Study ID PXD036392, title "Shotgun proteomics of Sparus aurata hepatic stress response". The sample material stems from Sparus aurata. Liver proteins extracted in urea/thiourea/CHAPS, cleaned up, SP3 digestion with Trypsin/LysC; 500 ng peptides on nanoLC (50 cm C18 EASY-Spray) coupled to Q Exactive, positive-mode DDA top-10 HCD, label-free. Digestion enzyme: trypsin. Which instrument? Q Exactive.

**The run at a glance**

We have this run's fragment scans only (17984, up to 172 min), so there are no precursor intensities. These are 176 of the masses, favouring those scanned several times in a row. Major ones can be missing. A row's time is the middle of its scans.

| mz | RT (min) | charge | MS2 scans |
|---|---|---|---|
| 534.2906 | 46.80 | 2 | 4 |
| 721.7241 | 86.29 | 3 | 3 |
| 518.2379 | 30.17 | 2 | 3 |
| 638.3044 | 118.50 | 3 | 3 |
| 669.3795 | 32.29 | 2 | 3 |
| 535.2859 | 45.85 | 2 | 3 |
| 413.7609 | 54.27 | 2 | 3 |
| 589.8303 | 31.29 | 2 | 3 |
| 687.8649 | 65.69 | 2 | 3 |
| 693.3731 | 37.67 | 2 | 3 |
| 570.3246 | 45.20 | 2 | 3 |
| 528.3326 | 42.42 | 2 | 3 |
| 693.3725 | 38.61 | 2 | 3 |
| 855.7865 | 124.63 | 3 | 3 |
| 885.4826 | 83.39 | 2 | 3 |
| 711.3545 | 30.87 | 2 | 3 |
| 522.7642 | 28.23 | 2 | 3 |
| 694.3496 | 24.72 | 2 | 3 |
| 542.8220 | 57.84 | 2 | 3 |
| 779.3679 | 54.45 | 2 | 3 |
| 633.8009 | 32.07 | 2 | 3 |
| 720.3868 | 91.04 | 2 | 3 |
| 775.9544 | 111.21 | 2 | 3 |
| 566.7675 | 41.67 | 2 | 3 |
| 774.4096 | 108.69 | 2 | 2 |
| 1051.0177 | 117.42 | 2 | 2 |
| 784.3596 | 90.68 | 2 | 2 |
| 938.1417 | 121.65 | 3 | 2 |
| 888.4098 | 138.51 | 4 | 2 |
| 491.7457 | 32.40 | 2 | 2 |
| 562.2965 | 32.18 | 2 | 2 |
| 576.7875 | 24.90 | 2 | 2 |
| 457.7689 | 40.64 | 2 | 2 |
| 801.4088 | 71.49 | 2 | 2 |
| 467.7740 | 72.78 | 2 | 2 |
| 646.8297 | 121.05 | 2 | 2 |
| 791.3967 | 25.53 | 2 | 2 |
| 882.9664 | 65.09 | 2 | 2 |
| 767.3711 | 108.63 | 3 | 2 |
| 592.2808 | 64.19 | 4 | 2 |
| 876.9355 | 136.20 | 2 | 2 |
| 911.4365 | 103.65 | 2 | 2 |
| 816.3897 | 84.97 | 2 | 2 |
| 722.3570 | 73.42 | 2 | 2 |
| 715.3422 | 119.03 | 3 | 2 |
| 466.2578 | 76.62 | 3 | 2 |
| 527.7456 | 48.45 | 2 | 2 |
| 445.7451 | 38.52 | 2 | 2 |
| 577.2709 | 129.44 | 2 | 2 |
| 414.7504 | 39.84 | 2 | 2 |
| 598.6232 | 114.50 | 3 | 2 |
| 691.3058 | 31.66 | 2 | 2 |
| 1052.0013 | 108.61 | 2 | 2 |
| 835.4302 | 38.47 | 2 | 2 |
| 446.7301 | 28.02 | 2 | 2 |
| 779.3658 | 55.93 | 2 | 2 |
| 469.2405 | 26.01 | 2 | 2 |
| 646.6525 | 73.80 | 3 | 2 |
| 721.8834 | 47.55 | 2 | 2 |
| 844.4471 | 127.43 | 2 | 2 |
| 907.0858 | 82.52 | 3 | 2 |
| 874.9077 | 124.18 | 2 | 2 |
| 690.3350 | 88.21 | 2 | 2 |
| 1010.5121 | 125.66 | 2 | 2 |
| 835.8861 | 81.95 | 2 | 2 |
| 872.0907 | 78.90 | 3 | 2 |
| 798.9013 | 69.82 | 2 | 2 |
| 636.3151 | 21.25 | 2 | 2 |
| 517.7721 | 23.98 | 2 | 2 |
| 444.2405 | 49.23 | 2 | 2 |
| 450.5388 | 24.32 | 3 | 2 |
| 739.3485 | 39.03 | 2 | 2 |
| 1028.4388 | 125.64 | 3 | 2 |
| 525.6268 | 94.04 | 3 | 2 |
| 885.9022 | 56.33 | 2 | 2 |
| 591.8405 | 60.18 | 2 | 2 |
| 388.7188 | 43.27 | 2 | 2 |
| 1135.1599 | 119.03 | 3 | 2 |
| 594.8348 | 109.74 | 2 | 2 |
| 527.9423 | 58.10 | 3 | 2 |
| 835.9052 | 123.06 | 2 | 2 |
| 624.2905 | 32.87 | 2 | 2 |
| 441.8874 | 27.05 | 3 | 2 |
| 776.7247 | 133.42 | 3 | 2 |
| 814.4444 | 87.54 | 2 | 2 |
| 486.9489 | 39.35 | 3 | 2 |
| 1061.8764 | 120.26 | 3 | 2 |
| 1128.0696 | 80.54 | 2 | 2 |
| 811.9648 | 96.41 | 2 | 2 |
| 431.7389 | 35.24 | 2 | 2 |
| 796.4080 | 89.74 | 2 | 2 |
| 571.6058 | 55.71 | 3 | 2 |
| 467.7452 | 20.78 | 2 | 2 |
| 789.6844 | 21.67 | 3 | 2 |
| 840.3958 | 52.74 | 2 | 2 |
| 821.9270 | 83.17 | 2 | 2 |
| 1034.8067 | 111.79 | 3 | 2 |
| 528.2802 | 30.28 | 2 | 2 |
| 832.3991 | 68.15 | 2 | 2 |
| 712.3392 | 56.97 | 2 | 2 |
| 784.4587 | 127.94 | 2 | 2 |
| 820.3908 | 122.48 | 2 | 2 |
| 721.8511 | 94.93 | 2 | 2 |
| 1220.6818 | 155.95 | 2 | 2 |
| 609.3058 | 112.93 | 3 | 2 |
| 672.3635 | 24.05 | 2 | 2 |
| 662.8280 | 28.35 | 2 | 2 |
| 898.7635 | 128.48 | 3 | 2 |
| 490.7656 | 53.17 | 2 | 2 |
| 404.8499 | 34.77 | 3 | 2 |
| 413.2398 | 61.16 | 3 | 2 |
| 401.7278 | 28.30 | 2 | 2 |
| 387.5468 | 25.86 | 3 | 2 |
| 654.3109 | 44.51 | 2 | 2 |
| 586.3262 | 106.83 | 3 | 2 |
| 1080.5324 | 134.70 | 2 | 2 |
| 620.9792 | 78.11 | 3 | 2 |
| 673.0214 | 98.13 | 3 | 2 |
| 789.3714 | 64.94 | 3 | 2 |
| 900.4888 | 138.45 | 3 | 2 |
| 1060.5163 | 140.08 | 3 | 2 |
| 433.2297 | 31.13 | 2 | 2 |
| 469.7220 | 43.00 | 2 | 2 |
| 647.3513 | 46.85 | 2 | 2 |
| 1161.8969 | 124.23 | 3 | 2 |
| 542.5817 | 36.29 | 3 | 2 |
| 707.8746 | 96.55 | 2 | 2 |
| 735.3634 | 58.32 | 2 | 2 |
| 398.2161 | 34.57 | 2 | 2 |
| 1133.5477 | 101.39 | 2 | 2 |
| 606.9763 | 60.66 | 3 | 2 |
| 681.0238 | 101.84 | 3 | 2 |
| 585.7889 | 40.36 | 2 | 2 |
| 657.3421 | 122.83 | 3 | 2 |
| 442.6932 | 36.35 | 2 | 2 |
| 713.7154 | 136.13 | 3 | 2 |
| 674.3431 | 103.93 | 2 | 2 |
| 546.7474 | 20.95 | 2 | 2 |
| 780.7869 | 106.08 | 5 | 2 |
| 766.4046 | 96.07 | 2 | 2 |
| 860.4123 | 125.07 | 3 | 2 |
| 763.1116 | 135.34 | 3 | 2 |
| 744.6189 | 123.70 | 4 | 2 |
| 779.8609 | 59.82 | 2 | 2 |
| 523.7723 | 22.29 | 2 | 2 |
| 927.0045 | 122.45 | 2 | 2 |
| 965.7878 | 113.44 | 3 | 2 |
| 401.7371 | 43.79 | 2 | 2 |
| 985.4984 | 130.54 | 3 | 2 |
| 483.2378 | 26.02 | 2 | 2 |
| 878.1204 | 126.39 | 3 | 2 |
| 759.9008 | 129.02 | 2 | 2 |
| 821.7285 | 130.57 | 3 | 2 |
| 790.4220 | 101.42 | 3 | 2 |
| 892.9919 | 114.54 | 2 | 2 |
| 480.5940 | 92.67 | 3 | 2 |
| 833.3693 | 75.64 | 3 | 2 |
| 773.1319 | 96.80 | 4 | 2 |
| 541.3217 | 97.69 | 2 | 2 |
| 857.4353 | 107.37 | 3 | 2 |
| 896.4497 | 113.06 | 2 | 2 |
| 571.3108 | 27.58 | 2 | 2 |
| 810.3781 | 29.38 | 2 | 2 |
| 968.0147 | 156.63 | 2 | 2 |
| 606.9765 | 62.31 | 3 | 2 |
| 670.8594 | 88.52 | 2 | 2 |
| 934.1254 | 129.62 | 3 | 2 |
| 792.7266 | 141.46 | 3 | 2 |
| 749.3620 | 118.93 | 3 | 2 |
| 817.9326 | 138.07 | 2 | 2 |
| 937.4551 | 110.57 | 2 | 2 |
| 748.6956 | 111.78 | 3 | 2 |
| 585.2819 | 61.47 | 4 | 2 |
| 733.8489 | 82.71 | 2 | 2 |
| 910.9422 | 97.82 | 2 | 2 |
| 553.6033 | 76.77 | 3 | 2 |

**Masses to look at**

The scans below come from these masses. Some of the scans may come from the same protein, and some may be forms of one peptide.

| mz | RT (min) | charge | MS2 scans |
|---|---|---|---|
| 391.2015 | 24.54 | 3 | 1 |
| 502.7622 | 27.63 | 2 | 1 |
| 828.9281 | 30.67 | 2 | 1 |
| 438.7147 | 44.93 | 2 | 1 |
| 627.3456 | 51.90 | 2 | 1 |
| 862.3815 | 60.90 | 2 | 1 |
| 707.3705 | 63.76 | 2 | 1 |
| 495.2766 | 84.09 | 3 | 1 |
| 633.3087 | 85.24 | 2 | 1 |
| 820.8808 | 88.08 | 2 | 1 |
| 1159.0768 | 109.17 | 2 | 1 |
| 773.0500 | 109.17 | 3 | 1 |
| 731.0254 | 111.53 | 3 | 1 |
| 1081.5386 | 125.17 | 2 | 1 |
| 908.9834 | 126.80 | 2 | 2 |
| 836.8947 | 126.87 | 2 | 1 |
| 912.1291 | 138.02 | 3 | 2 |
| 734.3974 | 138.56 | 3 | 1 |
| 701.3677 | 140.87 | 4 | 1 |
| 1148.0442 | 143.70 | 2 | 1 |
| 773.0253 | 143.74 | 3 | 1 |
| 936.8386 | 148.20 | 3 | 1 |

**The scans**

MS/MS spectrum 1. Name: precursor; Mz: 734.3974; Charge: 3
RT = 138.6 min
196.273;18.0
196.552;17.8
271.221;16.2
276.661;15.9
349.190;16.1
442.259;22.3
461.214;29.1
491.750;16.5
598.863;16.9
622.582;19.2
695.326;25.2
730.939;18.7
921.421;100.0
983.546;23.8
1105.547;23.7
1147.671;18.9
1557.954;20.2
Peak annotations:
461.214  y(7)++
695.326  y(5)
921.421  y(7)
983.546  b(9)
1105.547  y(9)
Likeliest peptide: DLRLPSVTTIAIPEGYNWR
ID confidence: 60%
From: Alanine--glyoxylate aminotransferase (AGXT, A0A671UVS9), if the peptide is right

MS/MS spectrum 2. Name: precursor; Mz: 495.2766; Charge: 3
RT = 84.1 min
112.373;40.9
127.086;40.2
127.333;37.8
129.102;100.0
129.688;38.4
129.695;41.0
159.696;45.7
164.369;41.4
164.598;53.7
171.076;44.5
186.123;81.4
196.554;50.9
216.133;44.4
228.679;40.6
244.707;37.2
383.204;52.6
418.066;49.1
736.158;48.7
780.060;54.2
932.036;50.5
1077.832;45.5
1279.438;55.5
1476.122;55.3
Peak annotations:
129.102  y(1)-H2O
216.133  b(2)
383.204  y(7)++
Likeliest peptide: SKDLKFLTGFEAK
ID confidence: 40%
From: Coenzyme Q8B (COQ8B, A0A671TNT2), if the peptide is right

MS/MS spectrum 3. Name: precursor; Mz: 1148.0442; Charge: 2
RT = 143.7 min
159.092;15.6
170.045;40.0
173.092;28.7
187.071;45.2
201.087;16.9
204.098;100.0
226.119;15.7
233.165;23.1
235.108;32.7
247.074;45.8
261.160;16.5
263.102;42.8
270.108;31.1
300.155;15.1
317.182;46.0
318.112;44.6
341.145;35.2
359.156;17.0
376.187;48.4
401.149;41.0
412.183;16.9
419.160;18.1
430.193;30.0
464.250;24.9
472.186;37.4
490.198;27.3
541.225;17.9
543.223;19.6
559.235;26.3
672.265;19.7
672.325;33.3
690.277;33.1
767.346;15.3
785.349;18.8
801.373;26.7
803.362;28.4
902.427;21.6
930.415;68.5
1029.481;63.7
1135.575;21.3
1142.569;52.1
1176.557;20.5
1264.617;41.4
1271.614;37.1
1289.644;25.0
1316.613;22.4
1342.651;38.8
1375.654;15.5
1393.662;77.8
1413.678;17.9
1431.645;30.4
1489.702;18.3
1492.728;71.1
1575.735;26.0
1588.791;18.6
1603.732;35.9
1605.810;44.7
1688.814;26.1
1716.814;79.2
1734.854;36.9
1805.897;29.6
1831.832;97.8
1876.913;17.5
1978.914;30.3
Peak annotations:
173.092  internal-AT
187.071  y(2)-NH3
201.087  internal-AE
204.098  y(2)
233.165  internal-FL-CO
235.108  internal-DF-CO
247.074  b(2)
261.160  internal-FL
263.102  internal-DF
300.155  y(3)-NH3
317.182  y(3)
318.112  b(3)
359.156  internal-DATA
376.187  internal-LDF
401.149  b(4)-H2O
419.160  b(4)
464.250  y(4)
472.186  b(5)-H2O
490.198  b(5)
543.223  b(6)-H2O
672.265  b(7)-H2O
690.277  b(7)
785.349  b(8)-H2O
803.362  b(8)
902.427  b(9)
1135.575  y(10)
1264.617  y(11)
1316.613  b(12)
1375.654  y(12)-H2O
1393.662  y(12)
1431.645  b(13)
1492.728  y(13)
1575.735  a(15)
1588.791  y(14)-NH3
1603.732  b(15)
1605.810  y(14)
1688.814  a(16)
1716.814  b(16)
1734.854  y(15)
1805.897  y(16)
1831.832  b(17)
1978.914  b(18)
Likeliest peptide: MDATAAELVEERDTALDFLGQ
ID confidence: 99%
From: Malate dehydrogenase (MDH1, A0A671TE49)

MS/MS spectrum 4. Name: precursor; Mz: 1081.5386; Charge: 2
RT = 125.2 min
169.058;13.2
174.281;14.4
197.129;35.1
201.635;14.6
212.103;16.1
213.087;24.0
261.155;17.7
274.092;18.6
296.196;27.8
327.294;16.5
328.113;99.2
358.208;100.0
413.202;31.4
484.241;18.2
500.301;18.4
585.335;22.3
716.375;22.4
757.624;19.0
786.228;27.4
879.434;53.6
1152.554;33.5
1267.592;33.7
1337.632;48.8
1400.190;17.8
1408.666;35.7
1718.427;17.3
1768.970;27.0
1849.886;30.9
Peak annotations:
197.129  b(2)-H2O
212.103  internal-PN
213.087  internal-PD
261.155  y(2)
296.196  b(3)-H2O
328.113  internal-PDD
358.208  y(3)
413.202  internal-TVPD
585.335  y(5)
716.375  y(6)
879.434  y(7)
1152.554  y(9)
1337.632  y(11)
1408.666  y(12)
Likeliest peptide: LTVPDDLAANC(cam)IYMNLPNK
ID confidence: 90%
From: Dimethylarginine dimethylaminohydrolase 1 (DDAH1, A0A671Y2H0)

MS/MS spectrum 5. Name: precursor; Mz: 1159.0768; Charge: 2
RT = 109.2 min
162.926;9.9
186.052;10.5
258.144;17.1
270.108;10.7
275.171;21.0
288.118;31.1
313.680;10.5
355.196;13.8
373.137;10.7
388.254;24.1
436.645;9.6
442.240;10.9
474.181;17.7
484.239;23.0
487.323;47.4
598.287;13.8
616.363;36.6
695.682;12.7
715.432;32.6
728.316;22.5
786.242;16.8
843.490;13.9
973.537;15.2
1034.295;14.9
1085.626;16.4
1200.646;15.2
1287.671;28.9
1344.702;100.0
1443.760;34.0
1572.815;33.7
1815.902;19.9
Peak annotations:
258.144  y(2)-NH3
270.108  b(3)-H2O
275.171  y(2)
288.118  b(3)
373.137  internal-NEE
388.254  y(3)
474.181  internal-TNEE
484.239  b(5)-H2O
487.323  y(4)
598.287  b(6)-H2O
616.363  y(5)
715.432  y(6)
728.316  b(7)-NH3
843.490  y(7)
1085.626  y(9)
1200.646  y(10)
1287.671  y(11)
1344.702  y(12)
1443.760  y(13)
1572.815  y(14)
1815.902  y(16)
Likeliest peptide: ESALTNEEVGSDLEQVEVLQK
ID confidence: 99%
From: Spectrin alpha chain, non-erythrocytic 1 (SPTAN1, A0A671Y1M2)

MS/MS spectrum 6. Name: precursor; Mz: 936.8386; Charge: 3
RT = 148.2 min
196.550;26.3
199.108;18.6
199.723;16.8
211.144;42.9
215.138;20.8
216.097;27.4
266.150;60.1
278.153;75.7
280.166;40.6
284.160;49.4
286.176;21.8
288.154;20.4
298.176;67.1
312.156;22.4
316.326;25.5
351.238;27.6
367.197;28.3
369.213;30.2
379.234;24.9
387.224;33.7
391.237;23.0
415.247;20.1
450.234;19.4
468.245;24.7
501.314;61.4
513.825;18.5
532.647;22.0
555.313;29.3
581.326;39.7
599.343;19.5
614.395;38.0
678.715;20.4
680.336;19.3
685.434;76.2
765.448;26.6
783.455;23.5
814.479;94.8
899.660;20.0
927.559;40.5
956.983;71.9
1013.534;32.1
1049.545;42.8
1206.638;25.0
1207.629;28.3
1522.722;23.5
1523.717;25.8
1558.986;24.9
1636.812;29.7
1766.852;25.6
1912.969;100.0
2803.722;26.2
Peak annotations:
211.144  b(2)
266.150  internal-PSV-H2O
278.153  y(2)
280.166  b(3)-H2O
284.160  internal-PSV
286.176  internal-TIA
288.154  internal-SVT
298.176  b(3)
379.234  b(4)-H2O
387.224  internal-TTIA
391.237  y(3)
581.326  b(6)-H2O
599.343  b(6)
765.448  b(8)-H2O
783.455  b(8)
956.983  y(15)++
1013.534  y(16)++
1206.638  y(20)++
1912.969  y(15)
Likeliest peptide: LPSVTTIAIPEGYNWRELLTYIMK
ID confidence: 90%
From: Alanine--glyoxylate aminotransferase (AGXT, A0A671UVS9)
Another precursor seems to contribute: ISQIQEYVDYNGGPGVQHIALNTSDIIEAIVNLR [z=4] - y(4) 501.314, y(5) 614.395, y(6) 685.434, y(7) 814.479, y(8) 927.559

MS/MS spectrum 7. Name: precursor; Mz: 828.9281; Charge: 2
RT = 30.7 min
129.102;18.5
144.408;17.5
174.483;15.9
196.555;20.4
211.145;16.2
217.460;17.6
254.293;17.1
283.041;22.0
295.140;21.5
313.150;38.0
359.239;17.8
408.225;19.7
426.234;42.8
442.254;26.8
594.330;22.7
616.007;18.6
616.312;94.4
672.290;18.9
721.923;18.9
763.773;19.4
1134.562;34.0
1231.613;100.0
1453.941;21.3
Peak annotations:
211.145  b(2)
295.140  internal-PSQ-H2O
313.150  internal-PSQ
408.225  b(4)-H2O
426.234  b(4)
594.330  y(6)
616.312  y(12)++
1134.562  y(11)
1231.613  y(12)
Likeliest peptide: LPSQPPSQNNPGPPAR
ID confidence: 90%
From: Poly (ADP-ribose) polymerase family, member 12a (PARP12, A0A671YKI1)

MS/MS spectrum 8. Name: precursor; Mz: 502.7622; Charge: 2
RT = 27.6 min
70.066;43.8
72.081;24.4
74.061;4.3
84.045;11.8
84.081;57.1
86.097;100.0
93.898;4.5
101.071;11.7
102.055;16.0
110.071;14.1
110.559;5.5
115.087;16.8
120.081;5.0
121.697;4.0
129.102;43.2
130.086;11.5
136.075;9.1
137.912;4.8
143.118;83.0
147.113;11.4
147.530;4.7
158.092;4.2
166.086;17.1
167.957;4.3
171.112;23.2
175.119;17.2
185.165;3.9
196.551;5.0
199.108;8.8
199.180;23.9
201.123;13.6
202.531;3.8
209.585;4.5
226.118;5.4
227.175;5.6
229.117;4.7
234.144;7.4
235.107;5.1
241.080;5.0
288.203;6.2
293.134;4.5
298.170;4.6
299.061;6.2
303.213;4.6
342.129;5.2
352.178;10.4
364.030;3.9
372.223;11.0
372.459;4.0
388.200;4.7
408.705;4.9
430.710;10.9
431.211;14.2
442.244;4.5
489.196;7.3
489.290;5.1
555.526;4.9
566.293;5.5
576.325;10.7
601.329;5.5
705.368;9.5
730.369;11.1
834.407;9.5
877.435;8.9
Peak annotations:
84.045  Imm-E-H2O
84.081  Imm-K-NH3
86.097  Imm-L/I
102.055  Imm-E
129.102  y(1)-H2O
130.086  y(1)-NH3
143.118  a(2)
147.113  y(1)
171.112  b(2)
303.213  y(2)
408.705  y(6)-H2O++
489.290  y(3)
576.325  y(4)
705.368  y(5)
834.407  y(6)
Likeliest peptide: GLEESWRK
ID confidence: 99%
From: Alanine--glyoxylate aminotransferase (AGXT, A0A671UVS9)

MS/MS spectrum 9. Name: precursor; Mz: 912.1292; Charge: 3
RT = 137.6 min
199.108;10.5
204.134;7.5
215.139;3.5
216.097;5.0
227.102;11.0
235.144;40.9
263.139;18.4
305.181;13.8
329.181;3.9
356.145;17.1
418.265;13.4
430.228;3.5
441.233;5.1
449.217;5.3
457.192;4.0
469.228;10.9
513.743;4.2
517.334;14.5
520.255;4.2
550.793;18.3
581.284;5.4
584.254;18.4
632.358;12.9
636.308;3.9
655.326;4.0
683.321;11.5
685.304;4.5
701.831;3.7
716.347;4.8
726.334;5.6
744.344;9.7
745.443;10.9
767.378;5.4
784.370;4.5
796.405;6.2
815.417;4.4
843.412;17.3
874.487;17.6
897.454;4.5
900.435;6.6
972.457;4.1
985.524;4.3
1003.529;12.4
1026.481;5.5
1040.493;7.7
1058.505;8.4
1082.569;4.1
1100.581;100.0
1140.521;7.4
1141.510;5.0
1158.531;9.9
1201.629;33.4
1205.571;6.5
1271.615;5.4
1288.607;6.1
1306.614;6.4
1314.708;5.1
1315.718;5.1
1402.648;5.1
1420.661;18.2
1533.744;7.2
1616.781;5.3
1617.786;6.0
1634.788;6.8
Peak annotations:
199.108  internal-TP
204.134  y(2)
215.139  internal-IT
216.097  internal-TN
227.102  internal-PE
235.144  a(2)
263.139  b(2)
305.181  y(3)
329.181  internal-TNI
356.145  internal-PEE
418.265  y(4)
430.228  internal-TNIT
441.233  internal-ITPE
449.217  b(3)
457.192  internal-TPEE
469.228  internal-PEEI
517.334  y(5)
520.255  b(4)
550.793  y(10)++
584.254  internal-PEEID
632.358  y(6)
683.321  internal-PEEIDV
701.831  b(13)-H2O++
716.347  a(6)
726.334  b(6)-H2O
744.344  b(6)
745.443  y(7)
767.378  b(14)++
815.417  a(7)
843.412  b(7)
874.487  y(8)
900.435  b(8)
985.524  y(9)-H2O
1003.529  y(9)
1040.493  b(10)-H2O
1058.505  b(10)
1082.569  y(10)-H2O
1100.581  y(10)
1201.629  y(11)
1205.571  b(11)
1288.607  b(12)-H2O
1306.614  b(12)
1314.708  y(12)
1315.718  y(12) iso1
1402.648  b(13)-H2O
1420.661  b(13)
1533.744  b(14)
1616.781  b(15)-H2O
1617.786  b(15)-H2O iso1
1634.788  b(15)
Likeliest peptide: YVWASHVGGTFTNITPEEIDVLTGK
ID confidence: 99%
From: Profilin (pfn2, A0A671Z4F9)

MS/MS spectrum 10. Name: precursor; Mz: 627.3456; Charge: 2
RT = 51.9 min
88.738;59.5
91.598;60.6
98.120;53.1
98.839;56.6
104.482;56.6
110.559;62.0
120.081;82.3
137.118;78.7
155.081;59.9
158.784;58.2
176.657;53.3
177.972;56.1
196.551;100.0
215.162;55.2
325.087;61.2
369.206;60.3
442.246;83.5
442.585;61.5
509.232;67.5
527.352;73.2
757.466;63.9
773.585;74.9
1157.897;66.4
Peak annotations:
369.206  y(3)
442.246  b(4)
Likeliest peptide: GERVILESGHR isolated at M+1
ID confidence: 25%
From: Myosin-binding protein C, slow-type (MYBPC1, A0A671VU24), if the peptide is right

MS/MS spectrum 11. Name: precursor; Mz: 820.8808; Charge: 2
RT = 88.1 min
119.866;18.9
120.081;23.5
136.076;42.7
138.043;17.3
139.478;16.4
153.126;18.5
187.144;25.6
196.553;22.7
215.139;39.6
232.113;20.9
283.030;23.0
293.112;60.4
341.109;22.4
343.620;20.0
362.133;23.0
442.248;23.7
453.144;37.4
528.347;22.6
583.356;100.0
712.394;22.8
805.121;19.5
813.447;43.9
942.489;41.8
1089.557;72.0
Peak annotations:
120.081  Imm-F
136.076  Imm-Y
187.144  internal-LT-CO
215.139  internal-LT
293.112  b(2)
453.144  b(3)
583.356  y(5)
712.394  y(6)
813.447  y(7)
942.489  y(8)
1089.557  y(9)
Likeliest peptide: YEC(cam)VFETEPPLTR
ID confidence: 90%
From: Basigin (BSG, A0A671UCS6)

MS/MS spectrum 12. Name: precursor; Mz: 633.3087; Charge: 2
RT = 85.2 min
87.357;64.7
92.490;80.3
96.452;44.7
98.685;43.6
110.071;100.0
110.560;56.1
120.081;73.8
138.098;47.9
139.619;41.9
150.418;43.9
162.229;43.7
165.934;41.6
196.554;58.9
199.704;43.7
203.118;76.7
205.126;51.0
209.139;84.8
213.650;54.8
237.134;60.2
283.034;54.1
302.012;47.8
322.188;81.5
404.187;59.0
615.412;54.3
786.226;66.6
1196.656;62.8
Peak annotations:
110.071  Imm-H
120.081  Imm-F
209.139  a(2)
237.134  b(2)
322.188  y(2)
Likeliest peptide: HVMNSFLDFR
ID confidence: 60%
From: N-acyl-aliphatic-L-amino acid amidohydrolase (ACY1, A0A671YCV1), if the peptide is right

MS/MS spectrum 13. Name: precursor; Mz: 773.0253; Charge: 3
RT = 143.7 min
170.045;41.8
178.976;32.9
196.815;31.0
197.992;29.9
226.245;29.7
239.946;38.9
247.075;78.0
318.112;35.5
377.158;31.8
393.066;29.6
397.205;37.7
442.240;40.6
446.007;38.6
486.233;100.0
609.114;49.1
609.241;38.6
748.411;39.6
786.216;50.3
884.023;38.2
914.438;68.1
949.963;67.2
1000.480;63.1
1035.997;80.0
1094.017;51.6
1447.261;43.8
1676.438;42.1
Peak annotations:
247.075  b(2)
318.112  b(3)
914.438  y(16)++
949.963  y(17)++
1000.480  y(18)++
1035.997  y(19)++
Likeliest peptide: MDATAAELVEERDTALDFLGQ with a sodium ion in place of a proton (+21.982 Da) (unlocalised)
ID confidence: 40%
From: Malate dehydrogenase (MDH1, A0A671TE49), if the peptide is right

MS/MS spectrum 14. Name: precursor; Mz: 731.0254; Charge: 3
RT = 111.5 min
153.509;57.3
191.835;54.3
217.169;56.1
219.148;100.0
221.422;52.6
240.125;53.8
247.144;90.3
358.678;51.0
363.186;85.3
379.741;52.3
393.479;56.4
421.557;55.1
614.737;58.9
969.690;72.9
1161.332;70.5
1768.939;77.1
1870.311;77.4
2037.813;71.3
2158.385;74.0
Peak annotations:
219.148  a(2)
247.144  b(2)
363.186  y(3)
Likeliest peptide: VFLLTEHC(cam)DVDGIESLTDK
ID confidence: 60%
From: long-chain-fatty-acid--CoA ligase (LOC115579707, A0A671XXF9), if the peptide is right

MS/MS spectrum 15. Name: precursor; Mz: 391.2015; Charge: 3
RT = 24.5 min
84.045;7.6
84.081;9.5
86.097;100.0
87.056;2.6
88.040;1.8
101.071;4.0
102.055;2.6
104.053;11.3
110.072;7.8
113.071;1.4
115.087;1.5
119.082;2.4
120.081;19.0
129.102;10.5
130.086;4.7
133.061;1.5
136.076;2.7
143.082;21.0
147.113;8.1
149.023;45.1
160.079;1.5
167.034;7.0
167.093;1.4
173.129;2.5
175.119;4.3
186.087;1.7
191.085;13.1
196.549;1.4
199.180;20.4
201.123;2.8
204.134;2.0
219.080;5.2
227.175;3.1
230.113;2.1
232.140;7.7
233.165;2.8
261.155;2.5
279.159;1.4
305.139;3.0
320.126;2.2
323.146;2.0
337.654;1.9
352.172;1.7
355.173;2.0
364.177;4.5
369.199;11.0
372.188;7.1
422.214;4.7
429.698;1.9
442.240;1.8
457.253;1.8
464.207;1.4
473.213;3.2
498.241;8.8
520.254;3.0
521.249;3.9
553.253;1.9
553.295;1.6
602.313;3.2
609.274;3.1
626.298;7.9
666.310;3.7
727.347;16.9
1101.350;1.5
Peak annotations:
84.045  Imm-E-H2O
86.097  Imm-L/I
101.071  Imm-Q
102.055  Imm-E
104.053  Imm-M
110.072  Imm-H
173.129  internal-LS-CO
175.119  y(1)
191.085  internal-SM-CO
199.180  a(2)
201.123  internal-LS
219.080  internal-SM
227.175  b(2)
230.113  internal-TQ
232.140  y(2)
305.139  y(5)-NH3++
320.126  internal-SMT
352.172  y(3)-NH3
355.173  y(6)-H2O++
364.177  y(6)++
369.199  y(3)
429.698  y(7)++
464.207  y(8)-H2O++
473.213  y(8)++
498.241  y(4)
609.274  y(5)-NH3
626.298  y(5)
727.347  y(6)
Likeliest peptide: LLSMTQEHGR
ID confidence: 99%
From: D-serine dehydratase (zgc:162816, A0A671YLA9)

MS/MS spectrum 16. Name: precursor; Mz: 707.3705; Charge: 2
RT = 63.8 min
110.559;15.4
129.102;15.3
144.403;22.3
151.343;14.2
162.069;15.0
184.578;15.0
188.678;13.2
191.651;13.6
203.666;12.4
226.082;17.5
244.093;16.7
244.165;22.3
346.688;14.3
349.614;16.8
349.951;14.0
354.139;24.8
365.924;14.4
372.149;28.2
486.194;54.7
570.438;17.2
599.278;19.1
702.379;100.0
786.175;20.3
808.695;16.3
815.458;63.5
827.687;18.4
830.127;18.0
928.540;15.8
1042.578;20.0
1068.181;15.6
Peak annotations:
129.102  y(1)-H2O
226.082  b(3)-H2O
244.093  b(3)
354.139  b(4)-H2O
372.149  b(4)
486.194  b(5)
599.278  b(6)
702.379  y(8)
815.458  y(9)
928.540  y(10)
1042.578  y(11)
Likeliest peptide: (fo)-GASQNIIPASTGAAK
ID confidence: 40%
From: Glyceraldehyde-3-phosphate dehydrogenase (GAPDH, A0A671WIK2), if the peptide is right

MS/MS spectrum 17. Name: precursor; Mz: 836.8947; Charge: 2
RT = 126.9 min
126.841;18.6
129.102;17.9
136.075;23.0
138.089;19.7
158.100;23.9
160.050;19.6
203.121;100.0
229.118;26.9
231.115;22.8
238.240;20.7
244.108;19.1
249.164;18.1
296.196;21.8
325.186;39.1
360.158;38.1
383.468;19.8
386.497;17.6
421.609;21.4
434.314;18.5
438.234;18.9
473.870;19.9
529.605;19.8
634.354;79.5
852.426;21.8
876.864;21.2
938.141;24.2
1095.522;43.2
Peak annotations:
129.102  y(1)-H2O
136.075  Imm-Y
203.121  a(2)
229.118  internal-VE
231.115  b(2)
244.108  internal-GW
325.186  internal-PVQ
360.158  b(3)
438.234  y(3)
634.354  y(5)
852.426  y(7)
1095.522  y(9)
Likeliest peptide: MVEFAGWSMPVQYK
ID confidence: 90%
From: Aminomethyltransferase (AMT, A0A671YXI7)

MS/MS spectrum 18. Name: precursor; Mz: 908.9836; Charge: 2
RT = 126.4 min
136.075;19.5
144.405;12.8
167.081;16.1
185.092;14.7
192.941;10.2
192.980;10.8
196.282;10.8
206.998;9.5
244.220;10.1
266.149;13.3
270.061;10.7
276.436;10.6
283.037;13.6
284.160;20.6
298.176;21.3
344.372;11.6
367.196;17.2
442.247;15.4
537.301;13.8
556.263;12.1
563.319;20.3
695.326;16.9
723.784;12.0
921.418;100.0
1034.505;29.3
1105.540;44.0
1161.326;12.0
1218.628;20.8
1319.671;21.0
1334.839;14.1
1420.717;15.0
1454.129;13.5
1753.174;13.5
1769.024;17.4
Peak annotations:
136.075  Imm-Y
167.081  internal-PS-H2O
185.092  internal-PS
266.149  internal-PSV-H2O
284.160  internal-PSV
298.176  b(3)
695.326  y(5)
921.418  y(7)
1034.505  y(8)
1105.540  y(9)
1218.628  y(10)
1319.671  y(11)
1420.717  y(12)
Likeliest peptide: LPSVTTIAIPEGYNWR
ID confidence: 99%
From: Alanine--glyoxylate aminotransferase (AGXT, A0A671UVS9)

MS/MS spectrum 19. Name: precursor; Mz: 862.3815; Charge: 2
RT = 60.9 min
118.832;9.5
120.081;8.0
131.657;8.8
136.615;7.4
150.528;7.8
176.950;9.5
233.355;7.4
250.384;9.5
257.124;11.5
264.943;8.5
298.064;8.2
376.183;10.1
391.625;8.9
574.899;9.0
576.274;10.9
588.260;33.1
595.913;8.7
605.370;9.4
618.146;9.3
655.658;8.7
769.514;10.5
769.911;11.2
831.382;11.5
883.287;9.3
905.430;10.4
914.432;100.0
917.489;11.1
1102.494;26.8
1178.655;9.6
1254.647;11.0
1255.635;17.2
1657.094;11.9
Peak annotations: no assignments
Likeliest peptide: unknown

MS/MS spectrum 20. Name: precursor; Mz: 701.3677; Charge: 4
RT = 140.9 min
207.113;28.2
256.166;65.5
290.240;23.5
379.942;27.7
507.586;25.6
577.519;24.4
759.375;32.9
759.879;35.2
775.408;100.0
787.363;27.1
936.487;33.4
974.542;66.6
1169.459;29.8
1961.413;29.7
Peak annotations:
256.166  b(3)
759.375  y(13)++
759.879  y(13)++ iso1
775.408  y(6)
936.487  y(16)++
974.542  y(8)
Likeliest peptide: IAALQSFAEQLIGADHYAKPEIFNR
ID confidence: 60%
From: Spectrin alpha chain, non-erythrocytic 1 (SPTAN1, A0A671Y1M2), if the peptide is right

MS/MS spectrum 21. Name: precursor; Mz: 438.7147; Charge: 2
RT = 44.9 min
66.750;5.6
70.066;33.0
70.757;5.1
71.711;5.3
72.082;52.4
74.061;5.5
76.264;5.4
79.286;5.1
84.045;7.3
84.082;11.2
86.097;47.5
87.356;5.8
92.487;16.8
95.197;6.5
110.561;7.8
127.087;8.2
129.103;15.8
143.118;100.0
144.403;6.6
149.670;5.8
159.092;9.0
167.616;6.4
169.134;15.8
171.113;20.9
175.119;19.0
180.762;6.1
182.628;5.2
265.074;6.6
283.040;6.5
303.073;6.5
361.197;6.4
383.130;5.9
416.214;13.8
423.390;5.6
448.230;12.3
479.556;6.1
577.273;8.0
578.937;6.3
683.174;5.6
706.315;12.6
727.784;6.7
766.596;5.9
Compared with scan 8, the neutral mass is about 128.10 Da lighter. The peaks in common include that scan's b(2). Shifted by that mass: that scan's y(2) to 175.119 (y(1) here), y(3) to 361.197 (y(2) here), y(4) to 448.230 (y(3) here), y(5) to 577.273 (y(4) here), y(6) to 706.315 (y(5) here).
Peak annotations:
84.045  Imm-E-H2O
86.097  Imm-L/I
143.118  a(2)
159.092  Imm-W
171.113  b(2)
175.119  y(1)
361.197  y(2)
448.230  y(3)
577.273  y(4)
706.315  y(5)
Likeliest peptide: GLEESWR
ID confidence: 99%
From: Alanine--glyoxylate aminotransferase (AGXT, A0A671UVS9)

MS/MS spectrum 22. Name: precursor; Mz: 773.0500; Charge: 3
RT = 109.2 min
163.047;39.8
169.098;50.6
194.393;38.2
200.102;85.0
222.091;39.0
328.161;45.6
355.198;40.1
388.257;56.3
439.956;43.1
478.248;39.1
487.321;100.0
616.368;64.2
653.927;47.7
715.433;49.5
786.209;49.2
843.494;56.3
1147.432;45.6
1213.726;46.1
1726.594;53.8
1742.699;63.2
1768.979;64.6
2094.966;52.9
The same neutral mass as scan 5, in a different charge state and at about the same time. Shared peaks include that scan's y(3), y(4), y(5), y(6) and y(7).
Peak annotations:
388.257  y(3)
487.321  y(4)
616.368  y(5)
715.433  y(6)
843.494  y(7)
Likeliest peptide: ESALTNEEVGSDLEQVEVLQK
ID confidence: 90%
From: Spectrin alpha chain, non-erythrocytic 1 (SPTAN1, A0A671Y1M2)

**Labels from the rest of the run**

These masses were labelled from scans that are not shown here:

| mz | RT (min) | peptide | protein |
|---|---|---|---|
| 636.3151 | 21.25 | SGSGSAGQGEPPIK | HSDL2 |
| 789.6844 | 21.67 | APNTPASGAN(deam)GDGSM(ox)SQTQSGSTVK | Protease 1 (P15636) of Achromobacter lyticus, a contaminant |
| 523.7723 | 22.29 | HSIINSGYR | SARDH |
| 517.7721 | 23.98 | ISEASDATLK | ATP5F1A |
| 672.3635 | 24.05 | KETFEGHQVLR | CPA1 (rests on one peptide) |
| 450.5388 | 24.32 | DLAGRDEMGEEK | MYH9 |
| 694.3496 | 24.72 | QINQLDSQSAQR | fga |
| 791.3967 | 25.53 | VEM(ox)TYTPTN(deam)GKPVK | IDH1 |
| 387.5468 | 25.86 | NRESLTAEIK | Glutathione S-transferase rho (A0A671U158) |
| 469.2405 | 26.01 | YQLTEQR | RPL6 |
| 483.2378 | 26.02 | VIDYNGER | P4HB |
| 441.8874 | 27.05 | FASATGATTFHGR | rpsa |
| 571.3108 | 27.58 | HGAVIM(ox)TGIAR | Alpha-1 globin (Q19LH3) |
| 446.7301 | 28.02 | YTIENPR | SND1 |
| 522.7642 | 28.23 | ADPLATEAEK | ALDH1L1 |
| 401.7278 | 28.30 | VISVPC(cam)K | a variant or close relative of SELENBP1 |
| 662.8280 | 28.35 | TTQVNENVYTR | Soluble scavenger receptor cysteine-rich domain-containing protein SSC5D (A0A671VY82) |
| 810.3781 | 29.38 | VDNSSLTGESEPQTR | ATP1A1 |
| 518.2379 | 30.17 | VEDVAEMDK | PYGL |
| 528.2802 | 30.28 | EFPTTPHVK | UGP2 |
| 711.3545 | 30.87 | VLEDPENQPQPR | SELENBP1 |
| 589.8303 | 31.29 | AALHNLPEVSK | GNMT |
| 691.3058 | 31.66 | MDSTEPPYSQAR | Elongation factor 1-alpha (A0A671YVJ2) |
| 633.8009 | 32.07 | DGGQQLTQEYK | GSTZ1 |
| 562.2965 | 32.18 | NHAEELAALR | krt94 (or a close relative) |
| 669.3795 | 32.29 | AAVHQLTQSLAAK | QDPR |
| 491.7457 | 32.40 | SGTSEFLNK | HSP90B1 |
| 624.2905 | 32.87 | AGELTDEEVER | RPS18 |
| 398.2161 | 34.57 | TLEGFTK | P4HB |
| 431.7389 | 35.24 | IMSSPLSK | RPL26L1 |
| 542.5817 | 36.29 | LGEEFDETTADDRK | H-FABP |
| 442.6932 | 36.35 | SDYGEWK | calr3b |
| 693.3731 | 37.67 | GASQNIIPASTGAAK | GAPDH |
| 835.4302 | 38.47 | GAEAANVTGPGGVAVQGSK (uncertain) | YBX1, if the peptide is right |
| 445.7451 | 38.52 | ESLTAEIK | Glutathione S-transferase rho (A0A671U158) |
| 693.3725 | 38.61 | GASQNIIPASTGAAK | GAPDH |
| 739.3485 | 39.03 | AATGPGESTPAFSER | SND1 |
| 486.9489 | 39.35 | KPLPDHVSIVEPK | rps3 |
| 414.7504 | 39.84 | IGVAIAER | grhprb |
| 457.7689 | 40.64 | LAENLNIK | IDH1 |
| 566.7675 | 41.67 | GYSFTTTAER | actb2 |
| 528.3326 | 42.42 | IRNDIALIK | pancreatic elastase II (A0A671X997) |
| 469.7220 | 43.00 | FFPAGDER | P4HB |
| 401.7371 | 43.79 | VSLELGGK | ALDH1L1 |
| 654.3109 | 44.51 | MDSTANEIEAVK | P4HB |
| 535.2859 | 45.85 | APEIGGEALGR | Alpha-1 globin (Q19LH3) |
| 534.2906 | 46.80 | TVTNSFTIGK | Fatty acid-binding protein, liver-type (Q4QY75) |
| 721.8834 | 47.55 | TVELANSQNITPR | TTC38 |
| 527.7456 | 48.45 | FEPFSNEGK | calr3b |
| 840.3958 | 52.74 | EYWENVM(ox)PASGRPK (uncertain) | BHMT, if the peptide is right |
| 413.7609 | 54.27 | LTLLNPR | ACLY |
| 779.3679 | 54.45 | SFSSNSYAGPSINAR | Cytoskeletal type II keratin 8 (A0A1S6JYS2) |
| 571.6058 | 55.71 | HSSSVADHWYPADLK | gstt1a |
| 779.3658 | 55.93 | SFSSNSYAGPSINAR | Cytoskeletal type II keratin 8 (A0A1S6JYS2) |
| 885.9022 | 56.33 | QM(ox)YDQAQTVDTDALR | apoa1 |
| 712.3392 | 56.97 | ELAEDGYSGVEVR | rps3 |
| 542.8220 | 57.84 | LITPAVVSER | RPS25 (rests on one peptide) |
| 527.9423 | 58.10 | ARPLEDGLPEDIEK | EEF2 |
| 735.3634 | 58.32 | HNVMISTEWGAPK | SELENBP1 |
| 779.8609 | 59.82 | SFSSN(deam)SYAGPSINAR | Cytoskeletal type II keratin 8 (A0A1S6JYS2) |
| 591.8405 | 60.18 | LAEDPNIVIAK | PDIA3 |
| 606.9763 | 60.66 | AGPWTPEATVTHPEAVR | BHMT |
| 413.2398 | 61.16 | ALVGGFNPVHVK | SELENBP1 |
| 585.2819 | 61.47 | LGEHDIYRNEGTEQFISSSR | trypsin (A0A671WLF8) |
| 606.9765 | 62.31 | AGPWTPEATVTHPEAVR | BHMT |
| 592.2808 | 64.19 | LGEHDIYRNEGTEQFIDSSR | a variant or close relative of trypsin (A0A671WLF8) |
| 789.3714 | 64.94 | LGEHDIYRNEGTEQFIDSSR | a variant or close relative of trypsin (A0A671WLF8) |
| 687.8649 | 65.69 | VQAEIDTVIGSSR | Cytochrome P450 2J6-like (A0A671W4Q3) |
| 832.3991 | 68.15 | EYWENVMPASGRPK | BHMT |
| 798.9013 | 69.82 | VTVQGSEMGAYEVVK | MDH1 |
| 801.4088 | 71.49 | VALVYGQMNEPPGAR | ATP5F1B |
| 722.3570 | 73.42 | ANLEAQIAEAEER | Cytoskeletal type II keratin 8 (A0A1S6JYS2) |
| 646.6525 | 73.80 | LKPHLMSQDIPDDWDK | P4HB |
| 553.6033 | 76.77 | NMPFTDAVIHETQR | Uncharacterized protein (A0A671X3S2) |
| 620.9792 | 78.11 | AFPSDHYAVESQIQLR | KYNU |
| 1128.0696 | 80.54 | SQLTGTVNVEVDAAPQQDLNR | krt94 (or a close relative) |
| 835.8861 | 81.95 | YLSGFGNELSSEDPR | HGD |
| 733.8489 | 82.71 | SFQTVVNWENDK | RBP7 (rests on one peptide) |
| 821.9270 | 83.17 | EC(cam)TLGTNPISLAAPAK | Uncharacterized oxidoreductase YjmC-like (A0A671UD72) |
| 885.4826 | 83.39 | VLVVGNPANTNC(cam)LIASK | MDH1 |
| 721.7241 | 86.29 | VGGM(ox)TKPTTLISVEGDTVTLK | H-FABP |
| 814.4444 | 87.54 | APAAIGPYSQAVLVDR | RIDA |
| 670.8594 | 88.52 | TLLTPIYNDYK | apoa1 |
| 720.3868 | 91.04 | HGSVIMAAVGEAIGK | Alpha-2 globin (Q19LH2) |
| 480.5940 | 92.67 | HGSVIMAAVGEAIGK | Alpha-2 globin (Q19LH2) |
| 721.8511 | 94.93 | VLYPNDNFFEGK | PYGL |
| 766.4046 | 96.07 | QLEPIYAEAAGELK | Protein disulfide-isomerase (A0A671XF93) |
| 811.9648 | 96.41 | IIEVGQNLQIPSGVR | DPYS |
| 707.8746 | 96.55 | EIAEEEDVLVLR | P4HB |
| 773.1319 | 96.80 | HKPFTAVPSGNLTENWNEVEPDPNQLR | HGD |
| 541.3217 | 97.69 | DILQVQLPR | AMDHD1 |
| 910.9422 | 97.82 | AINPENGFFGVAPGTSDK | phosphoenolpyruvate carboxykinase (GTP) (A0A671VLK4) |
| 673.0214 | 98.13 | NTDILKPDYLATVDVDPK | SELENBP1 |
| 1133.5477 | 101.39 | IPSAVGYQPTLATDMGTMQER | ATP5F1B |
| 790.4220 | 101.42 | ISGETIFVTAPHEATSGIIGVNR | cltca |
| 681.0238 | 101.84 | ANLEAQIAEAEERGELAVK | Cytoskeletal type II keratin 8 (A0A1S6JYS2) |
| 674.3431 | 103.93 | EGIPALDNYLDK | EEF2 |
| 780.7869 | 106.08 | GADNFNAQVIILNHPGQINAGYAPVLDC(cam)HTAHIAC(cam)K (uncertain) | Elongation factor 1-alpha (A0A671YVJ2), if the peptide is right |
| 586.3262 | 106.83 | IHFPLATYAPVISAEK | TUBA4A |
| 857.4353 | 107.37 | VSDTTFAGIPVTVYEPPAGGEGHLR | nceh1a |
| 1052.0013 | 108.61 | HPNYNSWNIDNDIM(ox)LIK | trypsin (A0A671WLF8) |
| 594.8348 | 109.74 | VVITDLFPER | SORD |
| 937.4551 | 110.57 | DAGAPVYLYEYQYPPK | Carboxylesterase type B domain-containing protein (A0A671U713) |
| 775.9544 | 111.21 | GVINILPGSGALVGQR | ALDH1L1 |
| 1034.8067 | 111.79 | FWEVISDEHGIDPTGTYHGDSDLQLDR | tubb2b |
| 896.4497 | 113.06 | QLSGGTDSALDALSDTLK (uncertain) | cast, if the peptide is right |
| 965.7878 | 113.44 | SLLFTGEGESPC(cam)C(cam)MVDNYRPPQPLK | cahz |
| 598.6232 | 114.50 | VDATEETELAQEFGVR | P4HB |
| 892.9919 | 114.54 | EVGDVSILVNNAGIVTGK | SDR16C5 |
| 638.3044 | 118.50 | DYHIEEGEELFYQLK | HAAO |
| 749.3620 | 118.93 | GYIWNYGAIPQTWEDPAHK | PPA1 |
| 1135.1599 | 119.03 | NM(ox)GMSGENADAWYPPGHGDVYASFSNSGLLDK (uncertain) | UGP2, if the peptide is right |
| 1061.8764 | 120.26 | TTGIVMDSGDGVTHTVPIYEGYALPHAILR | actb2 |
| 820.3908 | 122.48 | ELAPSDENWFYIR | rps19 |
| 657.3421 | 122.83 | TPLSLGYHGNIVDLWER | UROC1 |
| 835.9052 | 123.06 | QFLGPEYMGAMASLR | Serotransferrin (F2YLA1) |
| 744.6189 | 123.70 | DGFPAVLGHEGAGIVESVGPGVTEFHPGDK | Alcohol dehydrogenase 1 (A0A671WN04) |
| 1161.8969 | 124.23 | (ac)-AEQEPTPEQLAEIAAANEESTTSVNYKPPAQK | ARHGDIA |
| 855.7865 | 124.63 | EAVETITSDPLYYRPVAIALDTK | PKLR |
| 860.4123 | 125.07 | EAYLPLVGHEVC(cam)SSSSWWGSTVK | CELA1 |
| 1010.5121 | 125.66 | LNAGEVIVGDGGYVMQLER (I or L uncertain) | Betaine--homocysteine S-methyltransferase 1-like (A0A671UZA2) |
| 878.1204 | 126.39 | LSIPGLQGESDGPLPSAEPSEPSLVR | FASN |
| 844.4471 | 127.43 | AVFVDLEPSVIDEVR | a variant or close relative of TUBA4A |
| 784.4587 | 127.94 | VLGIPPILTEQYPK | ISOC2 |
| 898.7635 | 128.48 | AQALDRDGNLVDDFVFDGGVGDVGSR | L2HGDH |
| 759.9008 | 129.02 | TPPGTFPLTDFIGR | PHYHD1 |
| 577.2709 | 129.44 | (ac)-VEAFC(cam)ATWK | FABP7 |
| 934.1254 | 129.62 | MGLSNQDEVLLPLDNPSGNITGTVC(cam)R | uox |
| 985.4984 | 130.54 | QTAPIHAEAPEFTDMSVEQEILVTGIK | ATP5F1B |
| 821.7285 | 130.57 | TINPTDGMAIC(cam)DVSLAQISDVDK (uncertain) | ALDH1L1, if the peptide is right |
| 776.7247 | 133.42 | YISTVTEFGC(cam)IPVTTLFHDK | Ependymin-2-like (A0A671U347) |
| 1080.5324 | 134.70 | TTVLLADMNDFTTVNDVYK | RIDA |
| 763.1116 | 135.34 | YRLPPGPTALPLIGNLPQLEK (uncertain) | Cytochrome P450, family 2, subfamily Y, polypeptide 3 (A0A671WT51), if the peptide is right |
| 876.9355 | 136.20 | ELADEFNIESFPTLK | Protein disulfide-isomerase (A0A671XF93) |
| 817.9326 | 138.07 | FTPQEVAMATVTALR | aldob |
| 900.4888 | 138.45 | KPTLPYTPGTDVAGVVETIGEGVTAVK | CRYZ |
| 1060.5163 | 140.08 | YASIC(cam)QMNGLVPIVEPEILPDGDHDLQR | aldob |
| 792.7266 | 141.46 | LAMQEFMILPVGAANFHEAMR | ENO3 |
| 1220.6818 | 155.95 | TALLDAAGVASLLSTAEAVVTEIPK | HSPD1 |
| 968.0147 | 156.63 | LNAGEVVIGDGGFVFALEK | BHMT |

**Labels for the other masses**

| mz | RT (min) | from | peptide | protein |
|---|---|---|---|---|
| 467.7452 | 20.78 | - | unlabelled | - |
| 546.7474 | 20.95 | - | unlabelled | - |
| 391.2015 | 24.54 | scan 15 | LLSMTQEHGR | D-serine dehydratase (A0A671YLA9) |
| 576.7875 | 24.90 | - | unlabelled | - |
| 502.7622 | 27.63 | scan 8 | GLEESWRK | AGXT |
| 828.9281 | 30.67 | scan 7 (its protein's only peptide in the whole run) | LPSQPPSQNNPGPPAR | PARP12 (rests on one peptide) |
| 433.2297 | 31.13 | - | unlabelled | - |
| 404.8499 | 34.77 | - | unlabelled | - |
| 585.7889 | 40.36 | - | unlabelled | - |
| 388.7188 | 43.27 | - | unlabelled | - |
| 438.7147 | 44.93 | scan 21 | GLEESWR | AGXT |
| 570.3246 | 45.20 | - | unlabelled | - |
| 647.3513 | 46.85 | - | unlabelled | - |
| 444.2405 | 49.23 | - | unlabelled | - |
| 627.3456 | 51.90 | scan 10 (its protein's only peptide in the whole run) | GERVILESGHR isolated at M+1 (only a guess) | MYBPC1, if the peptide is right (rests on one peptide) |
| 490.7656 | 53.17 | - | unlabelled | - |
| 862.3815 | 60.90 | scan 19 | unlabelled | - |
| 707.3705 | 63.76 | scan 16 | (fo)-GASQNIIPASTGAAK (only a guess) | GAPDH, if the peptide is right |
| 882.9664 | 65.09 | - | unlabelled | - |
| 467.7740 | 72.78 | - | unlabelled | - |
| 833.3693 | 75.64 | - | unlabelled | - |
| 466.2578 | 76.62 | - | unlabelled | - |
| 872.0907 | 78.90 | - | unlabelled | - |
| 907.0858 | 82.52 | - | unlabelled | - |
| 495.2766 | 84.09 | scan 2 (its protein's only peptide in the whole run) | SKDLKFLTGFEAK (only a guess) | COQ8B, if the peptide is right (rests on one peptide) |
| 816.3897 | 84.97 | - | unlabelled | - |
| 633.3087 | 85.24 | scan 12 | HVMNSFLDFR (uncertain) | ACY1, if the peptide is right |
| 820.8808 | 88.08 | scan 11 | YEC(cam)VFETEPPLTR | BSG |
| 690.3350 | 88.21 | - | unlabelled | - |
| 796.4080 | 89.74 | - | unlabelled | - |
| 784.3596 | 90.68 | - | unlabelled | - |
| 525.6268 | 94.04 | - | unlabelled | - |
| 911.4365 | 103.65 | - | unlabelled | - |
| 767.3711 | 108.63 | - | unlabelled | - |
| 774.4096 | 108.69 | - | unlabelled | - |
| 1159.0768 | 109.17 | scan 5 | ESALTNEEVGSDLEQVEVLQK | SPTAN1 |
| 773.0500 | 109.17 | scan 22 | ESALTNEEVGSDLEQVEVLQK | SPTAN1 |
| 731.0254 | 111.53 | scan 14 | VFLLTEHC(cam)DVDGIESLTDK (uncertain) | long-chain-fatty-acid--CoA ligase (A0A671XXF9), if the peptide is right |
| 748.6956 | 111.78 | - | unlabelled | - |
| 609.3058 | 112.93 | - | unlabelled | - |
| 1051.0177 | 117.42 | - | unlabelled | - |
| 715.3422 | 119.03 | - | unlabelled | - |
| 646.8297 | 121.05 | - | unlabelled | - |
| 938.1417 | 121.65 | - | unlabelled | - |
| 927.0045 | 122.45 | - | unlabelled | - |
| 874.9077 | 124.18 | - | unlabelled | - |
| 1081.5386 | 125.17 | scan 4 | LTVPDDLAANC(cam)IYMNLPNK | DDAH1 |
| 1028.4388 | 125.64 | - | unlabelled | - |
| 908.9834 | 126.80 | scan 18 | LPSVTTIAIPEGYNWR | AGXT |
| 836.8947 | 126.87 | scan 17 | MVEFAGWSMPVQYK | AMT |
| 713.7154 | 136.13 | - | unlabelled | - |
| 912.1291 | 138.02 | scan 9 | YVWASHVGGTFTNITPEEIDVLTGK | pfn2 |
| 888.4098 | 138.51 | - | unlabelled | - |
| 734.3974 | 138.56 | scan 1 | DLRLPSVTTIAIPEGYNWR (uncertain) | AGXT, if the peptide is right |
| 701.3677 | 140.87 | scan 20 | IAALQSFAEQLIGADHYAKPEIFNR (uncertain) | SPTAN1, if the peptide is right |
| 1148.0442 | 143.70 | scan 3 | MDATAAELVEERDTALDFLGQ | MDH1 |
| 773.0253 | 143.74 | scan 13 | MDATAAELVEERDTALDFLGQ plus a sodium ion in place of a proton (+21.982 Da), site not determined (only a guess) | MDH1, if the peptide is right |
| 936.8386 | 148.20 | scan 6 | LPSVTTIAIPEGYNWRELLTYIMK | AGXT |

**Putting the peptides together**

- Scans 6, 8, 18 and 21: 4 peptides of Alanine--glyoxylate aminotransferase (AGXT, A0A671UVS9). These scans cover residues 380-387 and 415-438 of its 489 residues. Scan 1 may belong here too.